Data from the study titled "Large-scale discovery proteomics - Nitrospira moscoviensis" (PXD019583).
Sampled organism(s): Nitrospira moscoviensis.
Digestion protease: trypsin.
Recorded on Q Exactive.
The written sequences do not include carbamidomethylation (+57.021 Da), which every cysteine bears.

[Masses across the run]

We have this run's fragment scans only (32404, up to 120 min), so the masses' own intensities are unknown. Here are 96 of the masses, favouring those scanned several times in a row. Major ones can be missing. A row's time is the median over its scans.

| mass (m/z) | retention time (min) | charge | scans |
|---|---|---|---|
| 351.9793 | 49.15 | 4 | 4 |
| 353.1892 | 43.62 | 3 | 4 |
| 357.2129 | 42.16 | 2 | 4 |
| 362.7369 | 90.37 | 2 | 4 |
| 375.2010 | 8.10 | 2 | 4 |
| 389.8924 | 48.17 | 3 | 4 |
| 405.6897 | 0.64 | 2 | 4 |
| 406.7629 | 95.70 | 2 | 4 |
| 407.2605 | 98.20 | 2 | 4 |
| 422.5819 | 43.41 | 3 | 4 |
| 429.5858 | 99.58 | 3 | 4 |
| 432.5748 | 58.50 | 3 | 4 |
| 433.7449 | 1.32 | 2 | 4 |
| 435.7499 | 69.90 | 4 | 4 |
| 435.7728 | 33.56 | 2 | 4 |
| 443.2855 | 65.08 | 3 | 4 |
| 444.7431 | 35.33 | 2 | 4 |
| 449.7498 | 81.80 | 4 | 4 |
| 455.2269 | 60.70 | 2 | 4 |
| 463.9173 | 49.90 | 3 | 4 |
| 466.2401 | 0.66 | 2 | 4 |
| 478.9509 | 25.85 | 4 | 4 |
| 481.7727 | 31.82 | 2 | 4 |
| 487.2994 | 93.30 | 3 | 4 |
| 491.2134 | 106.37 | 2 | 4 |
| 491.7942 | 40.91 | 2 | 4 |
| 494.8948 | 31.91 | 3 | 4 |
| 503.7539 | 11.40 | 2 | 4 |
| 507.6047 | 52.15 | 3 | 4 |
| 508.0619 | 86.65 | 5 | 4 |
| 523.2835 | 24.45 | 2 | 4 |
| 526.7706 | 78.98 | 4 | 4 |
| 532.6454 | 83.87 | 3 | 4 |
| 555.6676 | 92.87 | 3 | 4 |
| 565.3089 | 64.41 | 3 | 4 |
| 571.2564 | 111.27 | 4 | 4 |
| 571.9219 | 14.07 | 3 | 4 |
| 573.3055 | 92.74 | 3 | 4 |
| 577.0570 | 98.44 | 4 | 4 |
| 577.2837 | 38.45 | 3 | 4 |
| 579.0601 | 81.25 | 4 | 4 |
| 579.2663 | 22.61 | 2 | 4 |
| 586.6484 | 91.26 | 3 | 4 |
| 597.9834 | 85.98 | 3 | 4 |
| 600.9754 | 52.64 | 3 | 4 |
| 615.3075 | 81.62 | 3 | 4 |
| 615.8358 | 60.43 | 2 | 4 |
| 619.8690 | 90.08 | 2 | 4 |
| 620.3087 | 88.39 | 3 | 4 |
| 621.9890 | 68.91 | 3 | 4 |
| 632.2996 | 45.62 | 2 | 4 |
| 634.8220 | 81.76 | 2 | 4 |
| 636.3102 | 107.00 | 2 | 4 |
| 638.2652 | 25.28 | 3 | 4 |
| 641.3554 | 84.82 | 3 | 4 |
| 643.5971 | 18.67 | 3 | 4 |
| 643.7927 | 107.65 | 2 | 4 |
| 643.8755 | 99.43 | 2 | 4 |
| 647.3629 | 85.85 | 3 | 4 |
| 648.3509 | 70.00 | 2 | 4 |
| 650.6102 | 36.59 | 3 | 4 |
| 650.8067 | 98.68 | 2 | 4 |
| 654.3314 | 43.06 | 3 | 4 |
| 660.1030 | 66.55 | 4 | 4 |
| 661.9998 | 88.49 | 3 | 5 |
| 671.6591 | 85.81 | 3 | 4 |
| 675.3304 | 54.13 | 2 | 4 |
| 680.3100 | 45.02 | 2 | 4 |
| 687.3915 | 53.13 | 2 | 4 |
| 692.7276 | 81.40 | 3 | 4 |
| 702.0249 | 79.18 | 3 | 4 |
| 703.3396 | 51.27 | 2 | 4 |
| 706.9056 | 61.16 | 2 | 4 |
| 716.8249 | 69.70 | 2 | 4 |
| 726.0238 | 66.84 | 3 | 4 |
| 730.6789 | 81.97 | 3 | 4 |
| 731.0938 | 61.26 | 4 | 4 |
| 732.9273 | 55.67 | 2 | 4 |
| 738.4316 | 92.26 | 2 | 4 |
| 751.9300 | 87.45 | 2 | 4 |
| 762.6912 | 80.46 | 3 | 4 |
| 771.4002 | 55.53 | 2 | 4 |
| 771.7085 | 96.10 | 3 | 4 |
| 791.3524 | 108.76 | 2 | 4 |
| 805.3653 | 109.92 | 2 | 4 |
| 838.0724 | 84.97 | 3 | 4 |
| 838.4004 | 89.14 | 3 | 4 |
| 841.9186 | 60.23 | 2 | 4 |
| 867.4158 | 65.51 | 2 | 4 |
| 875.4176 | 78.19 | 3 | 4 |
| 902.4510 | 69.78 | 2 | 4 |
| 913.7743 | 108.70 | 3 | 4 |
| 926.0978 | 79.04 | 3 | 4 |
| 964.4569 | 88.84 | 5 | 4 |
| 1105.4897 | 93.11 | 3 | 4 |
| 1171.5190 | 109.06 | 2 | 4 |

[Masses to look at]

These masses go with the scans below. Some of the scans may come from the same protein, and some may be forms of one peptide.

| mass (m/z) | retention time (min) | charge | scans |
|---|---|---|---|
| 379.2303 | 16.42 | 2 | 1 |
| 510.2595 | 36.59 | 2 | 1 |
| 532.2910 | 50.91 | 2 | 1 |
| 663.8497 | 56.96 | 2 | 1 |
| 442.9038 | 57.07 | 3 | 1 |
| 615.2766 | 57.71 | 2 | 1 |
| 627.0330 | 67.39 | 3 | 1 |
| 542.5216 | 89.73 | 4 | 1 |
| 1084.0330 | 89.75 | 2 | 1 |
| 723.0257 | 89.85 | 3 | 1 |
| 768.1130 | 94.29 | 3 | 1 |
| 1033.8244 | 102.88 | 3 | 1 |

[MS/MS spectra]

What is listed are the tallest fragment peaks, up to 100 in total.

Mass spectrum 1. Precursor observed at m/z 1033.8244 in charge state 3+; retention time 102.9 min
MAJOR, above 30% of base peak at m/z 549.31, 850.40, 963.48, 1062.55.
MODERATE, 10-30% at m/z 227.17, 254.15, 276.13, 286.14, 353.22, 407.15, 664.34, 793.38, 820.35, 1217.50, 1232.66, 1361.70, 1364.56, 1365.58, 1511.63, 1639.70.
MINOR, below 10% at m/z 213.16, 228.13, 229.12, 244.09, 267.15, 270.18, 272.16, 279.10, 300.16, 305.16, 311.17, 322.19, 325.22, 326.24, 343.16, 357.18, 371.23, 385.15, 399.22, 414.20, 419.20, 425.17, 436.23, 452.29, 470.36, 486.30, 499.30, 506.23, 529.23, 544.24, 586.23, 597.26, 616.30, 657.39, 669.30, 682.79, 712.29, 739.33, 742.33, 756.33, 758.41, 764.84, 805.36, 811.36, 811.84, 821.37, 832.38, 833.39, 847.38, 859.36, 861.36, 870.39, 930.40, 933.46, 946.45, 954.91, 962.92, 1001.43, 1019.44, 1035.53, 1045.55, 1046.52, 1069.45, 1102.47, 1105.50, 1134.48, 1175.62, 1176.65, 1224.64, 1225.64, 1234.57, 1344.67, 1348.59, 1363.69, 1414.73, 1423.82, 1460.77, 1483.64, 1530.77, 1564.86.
Candidate: YDQVDATHATDFFQVEGIVLGEDINFR (firm, 99%)
Explained peaks: {"850.40": "y7", "963.48": "y8", "1062.55": "y9", "549.31": "y4", "1232.66": "y11", "1361.70": "y12", "793.38": "y6", "664.34": "y5", "1511.63": "b13", "407.15": "b3", "1217.50": "b11", "1364.56": "b12", "1639.70": "b14", "820.35": "b14^2+", "276.13": "FQ internal", "286.14": "VDA internal", "229.12": "VE internal", "436.23": "y3", "343.16": "DQV internal", "1460.77": "y13", "322.19": "y2", "228.13": "QV internal", "1175.62": "y10", "756.33": "b13^2+", "399.22": "VEGI internal", "244.09": "DQ internal", "279.10": "b2", "506.23": "b4", "300.16": "EGI internal", "1001.43": "b9", "1102.47": "b10", "213.16": "IV internal", "326.24": "IVL internal", "811.36": "b14-H2O^2+", "305.16": "y2-NH3", "946.45": "y8-NH3", "425.17": "DATH internal", "1344.67": "y12-NH3", "419.20": "y3-NH3", "930.40": "b8", "270.18": "GIV internal", "357.18": "QVE internal", "933.46": "y16-NH3^2+", "414.20": "QVDA internal", "833.39": "y7-NH3", "962.92": "b17^2+", "1483.64": "a13", "811.84": "b14-NH3^2+", "682.79": "b12^2+", "861.36": "b15-NH3^2+", "832.38": "y7-H2O"}

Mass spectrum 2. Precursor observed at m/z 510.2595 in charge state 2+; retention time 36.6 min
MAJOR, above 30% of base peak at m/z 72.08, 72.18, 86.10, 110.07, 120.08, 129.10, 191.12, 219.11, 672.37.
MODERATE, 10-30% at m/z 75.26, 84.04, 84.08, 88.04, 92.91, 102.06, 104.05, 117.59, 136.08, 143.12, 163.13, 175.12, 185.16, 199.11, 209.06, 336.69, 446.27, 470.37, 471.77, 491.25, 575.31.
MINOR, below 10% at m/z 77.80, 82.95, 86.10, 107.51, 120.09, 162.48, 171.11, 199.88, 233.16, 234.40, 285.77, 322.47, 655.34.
Candidate: FAEPEALSR (firm, 99%)
Explained peaks: {"120.08": "immonium F", "86.10": "immonium L/I", "191.12": "a2", "219.11": "b2", "672.37": "y6", "175.12": "y1", "102.06": "immonium E", "446.27": "y4", "84.04": "immonium E-H2O", "575.31": "y5", "336.69": "y6^2+", "655.34": "y6-NH3"}

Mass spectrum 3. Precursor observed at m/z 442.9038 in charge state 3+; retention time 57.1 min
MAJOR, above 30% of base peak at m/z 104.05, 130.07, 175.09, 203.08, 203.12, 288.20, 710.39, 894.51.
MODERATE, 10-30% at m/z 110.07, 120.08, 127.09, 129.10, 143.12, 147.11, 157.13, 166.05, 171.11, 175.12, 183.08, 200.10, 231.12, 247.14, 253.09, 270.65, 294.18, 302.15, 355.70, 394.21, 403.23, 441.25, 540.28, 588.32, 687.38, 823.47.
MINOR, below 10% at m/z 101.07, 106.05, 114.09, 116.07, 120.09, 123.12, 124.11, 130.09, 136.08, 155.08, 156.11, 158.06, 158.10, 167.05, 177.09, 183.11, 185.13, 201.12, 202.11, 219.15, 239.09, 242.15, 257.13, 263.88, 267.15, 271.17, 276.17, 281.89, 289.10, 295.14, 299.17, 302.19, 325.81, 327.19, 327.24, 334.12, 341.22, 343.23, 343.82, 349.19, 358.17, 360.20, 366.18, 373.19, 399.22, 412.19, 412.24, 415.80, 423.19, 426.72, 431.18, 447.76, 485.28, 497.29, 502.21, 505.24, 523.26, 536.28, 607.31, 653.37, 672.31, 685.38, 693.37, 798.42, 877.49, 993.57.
Candidate: MAMVALGIHDIR (firm, 99%)
Explained peaks: {"104.05": "immonium M", "288.20": "y2", "175.09": "a2", "203.08": "b2", "710.39": "y6", "203.12": "MV-CO internal", "894.51": "y8", "302.15": "AMV internal", "110.07": "immonium H", "270.65": "y4^2+", "540.28": "y4", "823.47": "y7", "175.12": "y1", "231.12": "MV internal", "403.23": "y3", "143.12": "VA-CO internal", "157.13": "AL-CO internal", "171.11": "VA internal", "355.70": "y6^2+", "253.09": "HD internal", "412.24": "y7^2+", "993.57": "y9", "447.76": "y8^2+", "242.15": "ALG internal", "653.37": "y5", "185.13": "AL internal", "334.12": "b3", "423.19": "GIHD internal", "373.19": "AMVA internal", "366.18": "IHD internal", "327.19": "y5^2+", "693.37": "y6-NH3", "341.22": "VALG internal", "523.26": "y4-NH3", "271.17": "y2-NH3", "497.29": "y9^2+", "877.49": "y8-NH3"}
Likely interfering peptide: AQVFFFK/2 at m/z 443.74, with y1 147.11, b2 200.10, y2 294.18, b3 299.17, y3 441.25, y4 588.32, y5 687.38

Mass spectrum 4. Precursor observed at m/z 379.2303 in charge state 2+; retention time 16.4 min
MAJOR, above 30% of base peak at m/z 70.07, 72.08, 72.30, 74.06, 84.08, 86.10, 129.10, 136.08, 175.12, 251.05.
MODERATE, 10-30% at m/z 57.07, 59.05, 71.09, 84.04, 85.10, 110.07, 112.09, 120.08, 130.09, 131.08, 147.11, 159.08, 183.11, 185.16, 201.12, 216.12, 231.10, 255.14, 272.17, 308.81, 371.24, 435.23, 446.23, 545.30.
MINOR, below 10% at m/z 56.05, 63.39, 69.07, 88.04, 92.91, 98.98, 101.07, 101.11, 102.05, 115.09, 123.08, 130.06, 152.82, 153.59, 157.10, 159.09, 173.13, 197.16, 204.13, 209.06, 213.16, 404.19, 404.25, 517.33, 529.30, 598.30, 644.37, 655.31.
Candidate: LVVEAAR (good, 90%)
Explained peaks: {"86.10": "immonium L/I", "72.08": "immonium V", "175.12": "y1", "185.16": "a2", "545.30": "y5", "84.04": "immonium E-H2O", "112.09": "immonium R-NH3", "446.23": "y4", "213.16": "b2", "644.37": "y6", "102.05": "immonium E"}

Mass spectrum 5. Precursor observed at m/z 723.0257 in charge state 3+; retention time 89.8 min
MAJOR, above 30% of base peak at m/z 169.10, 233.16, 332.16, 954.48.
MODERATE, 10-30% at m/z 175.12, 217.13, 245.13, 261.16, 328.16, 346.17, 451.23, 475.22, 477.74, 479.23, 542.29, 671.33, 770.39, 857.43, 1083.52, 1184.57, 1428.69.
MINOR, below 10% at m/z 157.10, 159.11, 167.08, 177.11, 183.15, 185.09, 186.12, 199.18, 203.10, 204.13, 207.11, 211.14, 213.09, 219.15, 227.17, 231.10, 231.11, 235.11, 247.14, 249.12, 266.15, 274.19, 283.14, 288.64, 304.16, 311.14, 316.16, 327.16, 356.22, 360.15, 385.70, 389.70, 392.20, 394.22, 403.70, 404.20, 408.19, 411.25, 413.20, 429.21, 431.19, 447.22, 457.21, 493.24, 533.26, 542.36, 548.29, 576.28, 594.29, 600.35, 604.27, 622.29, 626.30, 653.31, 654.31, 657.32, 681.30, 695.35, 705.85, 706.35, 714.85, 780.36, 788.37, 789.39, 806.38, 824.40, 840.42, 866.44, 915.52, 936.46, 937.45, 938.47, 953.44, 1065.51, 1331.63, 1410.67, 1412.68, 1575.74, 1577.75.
Candidate: FLPAYFPFTEPSVEMHVR (firm, 99%)
Explained peaks: {"954.48": "y8", "332.16": "PAY internal", "169.10": "PA internal", "233.16": "a2", "477.74": "y8^2+", "217.13": "FP-CO internal", "1428.69": "y12", "245.13": "FP internal", "479.23": "PAYF internal", "671.33": "y5", "857.43": "y7", "542.29": "y4", "1184.57": "y10", "328.16": "PFT-H2O internal", "770.39": "y6", "475.22": "PFTE internal", "1083.52": "y9", "346.17": "PFT internal", "261.16": "b2", "175.12": "y1", "283.14": "YF-CO internal", "185.09": "PS internal", "1331.63": "y11", "576.28": "PAYFP internal", "411.25": "y3", "714.85": "y12^2+", "937.45": "y8-NH3", "274.19": "y2", "936.46": "y8-H2O", "311.14": "YF internal", "235.11": "AY internal", "157.10": "PS-CO internal", "167.08": "PS-H2O internal", "706.35": "y12-H2O^2+ isotope", "1065.51": "y9-H2O", "211.14": "LP internal", "231.10": "TE internal", "231.11": "FT-H2O internal", "413.20": "EPSV internal", "533.26": "y9-H2O^2+", "213.09": "TE-H2O internal", "394.22": "y3-NH3", "653.31": "y5-H2O", "249.12": "FT internal", "1575.74": "y13", "705.85": "y12-H2O^2+", "207.11": "AY-CO internal", "183.15": "LP-CO internal", "788.37": "y13^2+", "385.70": "y6^2+", "392.20": "FPF internal", "1410.67": "y12-H2O", "493.24": "FPFT internal", "657.32": "y11-H2O^2+", "327.16": "y5-H2O^2+", "408.19": "YFP internal", "203.10": "TE-CO internal"}

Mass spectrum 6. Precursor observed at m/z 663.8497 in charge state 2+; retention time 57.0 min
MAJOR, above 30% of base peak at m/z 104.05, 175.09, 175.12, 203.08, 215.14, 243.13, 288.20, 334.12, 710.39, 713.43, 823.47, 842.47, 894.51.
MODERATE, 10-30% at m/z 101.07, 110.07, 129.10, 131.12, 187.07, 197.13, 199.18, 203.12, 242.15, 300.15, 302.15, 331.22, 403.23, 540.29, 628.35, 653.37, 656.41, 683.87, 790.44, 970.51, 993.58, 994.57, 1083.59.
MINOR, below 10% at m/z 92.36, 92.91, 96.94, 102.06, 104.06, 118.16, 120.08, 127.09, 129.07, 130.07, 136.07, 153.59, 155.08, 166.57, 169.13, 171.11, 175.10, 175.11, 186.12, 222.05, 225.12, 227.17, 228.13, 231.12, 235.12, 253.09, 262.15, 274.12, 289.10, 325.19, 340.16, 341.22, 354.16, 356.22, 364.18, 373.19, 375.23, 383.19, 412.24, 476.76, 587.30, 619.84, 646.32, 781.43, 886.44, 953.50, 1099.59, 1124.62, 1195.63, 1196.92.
The same neutral mass as scan 3, in a different charge state and at about the same time. The peaks in common include that scan's y3, y4, y5, y6, y7, y7^2+, y8 and y9.
Candidate: MAMVALGIHDIR (firm, 99%)
Explained peaks: {"288.20": "y2", "203.08": "b2", "104.05": "immonium M", "894.51": "y8", "710.39": "y6", "334.12": "b3", "175.12": "y1", "823.47": "y7", "175.09": "a2", "993.58": "y9", "302.15": "AMV internal", "203.12": "MV-CO internal", "110.07": "immonium H", "242.15": "ALG internal", "540.29": "y4", "653.37": "y5", "403.23": "y3", "341.22": "VALG internal", "253.09": "HD internal", "373.19": "AMVA internal", "231.12": "MV internal", "1124.62": "y10", "412.24": "y7^2+"}
Likely interfering peptide: IELQEGPALISR/2 at m/z 663.37, with b2 243.13, y2 262.15, b3 356.22, y3 375.23, y6 656.41, y7 713.43, y8 842.47

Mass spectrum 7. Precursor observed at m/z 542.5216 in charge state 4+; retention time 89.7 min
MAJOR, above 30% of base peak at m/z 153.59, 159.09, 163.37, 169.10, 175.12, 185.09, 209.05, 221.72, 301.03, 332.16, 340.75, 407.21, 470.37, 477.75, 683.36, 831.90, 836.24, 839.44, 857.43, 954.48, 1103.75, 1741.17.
The same neutral mass as scan 5, at another charge and at about the same time. Shared peaks include scan 5's y1, y7, y8 and y8^2+.
Candidate: FLPAYFPFTEPSVEMHVR (tentative, 60%)
Explained peaks: {"954.48": "y8", "857.43": "y7", "175.12": "y1", "477.75": "y8^2+", "839.44": "y7-H2O"}

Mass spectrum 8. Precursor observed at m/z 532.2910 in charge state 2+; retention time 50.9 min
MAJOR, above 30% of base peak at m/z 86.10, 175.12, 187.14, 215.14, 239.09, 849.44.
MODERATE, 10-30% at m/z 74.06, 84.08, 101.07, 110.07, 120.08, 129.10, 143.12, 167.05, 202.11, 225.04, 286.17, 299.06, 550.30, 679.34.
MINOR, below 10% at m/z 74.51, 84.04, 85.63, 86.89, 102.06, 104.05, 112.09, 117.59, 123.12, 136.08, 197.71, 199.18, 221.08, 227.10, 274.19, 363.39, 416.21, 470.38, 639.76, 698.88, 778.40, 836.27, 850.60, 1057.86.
Candidate: TLAVEFVER (firm, 99%)
Explained peaks: {"187.14": "a2", "86.10": "immonium L/I", "849.44": "y7", "175.12": "y1", "215.14": "b2", "120.08": "immonium F", "679.34": "y5", "550.30": "y4", "286.17": "b3", "74.06": "a1", "778.40": "y6", "112.09": "immonium R-NH3", "84.04": "immonium E-H2O", "102.06": "immonium E"}

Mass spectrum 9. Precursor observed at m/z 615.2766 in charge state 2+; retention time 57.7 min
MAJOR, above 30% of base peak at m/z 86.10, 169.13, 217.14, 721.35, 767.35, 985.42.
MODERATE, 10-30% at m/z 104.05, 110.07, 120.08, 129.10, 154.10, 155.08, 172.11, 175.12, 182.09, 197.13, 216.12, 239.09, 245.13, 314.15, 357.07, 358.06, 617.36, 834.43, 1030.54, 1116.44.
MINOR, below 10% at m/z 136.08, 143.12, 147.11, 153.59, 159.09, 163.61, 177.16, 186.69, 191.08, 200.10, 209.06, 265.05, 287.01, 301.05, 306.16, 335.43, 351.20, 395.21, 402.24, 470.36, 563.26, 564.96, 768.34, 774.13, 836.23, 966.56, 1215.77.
Candidate: LMSMGFQEMR (firm, 99%)
Explained peaks: {"86.10": "immonium L/I", "985.42": "y8", "217.14": "a2", "767.35": "y6", "175.12": "y1", "104.05": "immonium M", "120.08": "immonium F", "245.13": "b2", "314.15": "b3-H2O", "563.26": "y4", "306.16": "y2"}

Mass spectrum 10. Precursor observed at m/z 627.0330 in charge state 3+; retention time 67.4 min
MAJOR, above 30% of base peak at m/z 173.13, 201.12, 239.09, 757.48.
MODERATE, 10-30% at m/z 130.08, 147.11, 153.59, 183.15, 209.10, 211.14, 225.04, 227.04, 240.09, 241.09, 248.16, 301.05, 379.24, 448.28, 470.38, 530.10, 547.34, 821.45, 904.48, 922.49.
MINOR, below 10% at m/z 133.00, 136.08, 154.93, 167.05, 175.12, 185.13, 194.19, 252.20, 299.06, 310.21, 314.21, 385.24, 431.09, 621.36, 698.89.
Candidate: SLIAVHAETVTPIVSLTK (firm, 99%)
Explained peaks: {"173.13": "a2", "201.12": "b2", "757.48": "y7", "379.24": "y7^2+", "183.15": "PI-CO internal", "211.14": "PI internal", "547.34": "y5", "248.16": "y2", "821.45": "b8", "448.28": "y4", "904.48": "b9-H2O", "922.49": "b9", "130.08": "y1-NH3", "147.11": "y1", "209.10": "HA internal", "314.21": "b3", "385.24": "b4", "185.13": "IA internal", "621.36": "b6", "310.21": "PIV internal"}

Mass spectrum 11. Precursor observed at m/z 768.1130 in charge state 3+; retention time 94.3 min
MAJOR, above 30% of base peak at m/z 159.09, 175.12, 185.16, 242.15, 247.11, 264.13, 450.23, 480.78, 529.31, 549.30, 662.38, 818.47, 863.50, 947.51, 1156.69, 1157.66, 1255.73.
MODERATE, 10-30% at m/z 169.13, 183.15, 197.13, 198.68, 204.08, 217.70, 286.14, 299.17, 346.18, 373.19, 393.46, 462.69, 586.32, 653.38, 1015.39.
Candidate: LGFVVHPLPPVVVEGVIVSSTR with an M+1 precursor (firm, 99%)
Explained peaks: {"818.47": "y8", "1156.69": "b11", "175.12": "y1", "1255.73": "b12", "863.50": "b8", "549.30": "y5", "662.38": "y6", "947.51": "y9", "450.23": "y4", "480.78": "b9^2+", "529.31": "b10^2+", "169.13": "PV-CO internal", "653.38": "b6", "346.18": "y3-NH3", "286.14": "VEG internal", "197.13": "PV internal"}

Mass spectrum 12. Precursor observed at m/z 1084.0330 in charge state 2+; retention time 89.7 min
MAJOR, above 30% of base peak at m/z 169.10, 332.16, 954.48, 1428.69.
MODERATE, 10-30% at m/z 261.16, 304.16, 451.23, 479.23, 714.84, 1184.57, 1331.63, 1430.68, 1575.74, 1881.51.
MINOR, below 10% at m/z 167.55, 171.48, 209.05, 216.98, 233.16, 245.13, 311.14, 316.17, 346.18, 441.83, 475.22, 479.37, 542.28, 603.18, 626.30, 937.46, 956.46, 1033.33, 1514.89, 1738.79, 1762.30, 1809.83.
Same neutral mass as scan 5, at another charge and at about the same time. The peaks in common include scan 5's b2, y4, y8, y10, y11, y12, y12^2+ and y13.
Candidate: FLPAYFPFTEPSVEMHVR (firm, 99%)
Explained peaks: {"1428.69": "y12", "332.16": "PAY internal", "169.10": "PA internal", "954.48": "y8", "1575.74": "y13", "479.23": "PAYF internal", "714.84": "y12^2+", "261.16": "b2", "1331.63": "y11", "1184.57": "y10", "542.28": "y4", "311.14": "YF internal", "233.16": "a2", "1738.79": "y14", "346.18": "PFT internal", "1809.83": "y15", "937.46": "y8-NH3", "245.13": "FP internal"}

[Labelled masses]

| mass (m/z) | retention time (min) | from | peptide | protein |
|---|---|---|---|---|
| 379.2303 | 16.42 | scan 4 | LVVEAAR | ribF |
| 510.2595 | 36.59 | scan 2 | FAEPEALSR | ribF |
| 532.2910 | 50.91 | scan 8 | TLAVEFVER | ribF |
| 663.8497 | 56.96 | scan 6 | MAMVALGIHDIR | pheS |
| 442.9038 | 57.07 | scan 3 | MAMVALGIHDIR | pheS |
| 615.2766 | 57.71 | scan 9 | LMSMGFQEMR | pheS |
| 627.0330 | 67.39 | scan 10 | SLIAVHAETVTPIVSLTK | pheS |
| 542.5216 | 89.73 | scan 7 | FLPAYFPFTEPSVEMHVR (uncertain) | pheS, if the peptide is right |
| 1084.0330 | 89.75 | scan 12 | FLPAYFPFTEPSVEMHVR | pheS |
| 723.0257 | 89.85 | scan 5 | FLPAYFPFTEPSVEMHVR | pheS |
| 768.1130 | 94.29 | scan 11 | LGFVVHPLPPVVVEGVIVSSTR with an M+1 precursor | ribF |
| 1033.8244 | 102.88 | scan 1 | YDQVDATHATDFFQVEGIVLGEDINFR | pheS |

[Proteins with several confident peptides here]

- Scans 1, 3, 5, 6, 9, 10 and 12: 5 peptides of Phenylalanine--tRNA ligase alpha subunit (pheS, A0A0K2G826). These scans cover residues 57-74, 273-282, 390-416, 437-454 and 493-504 of its 521 residues. Scan 7 may belong here too.
- Scans 2, 4, 8 and 11: 4 peptides of Riboflavin biosynthesis protein (ribF, A0A0K2GC60). These scans cover residues 36-42, 145-166, 269-277 and 284-292 of its 315 residues.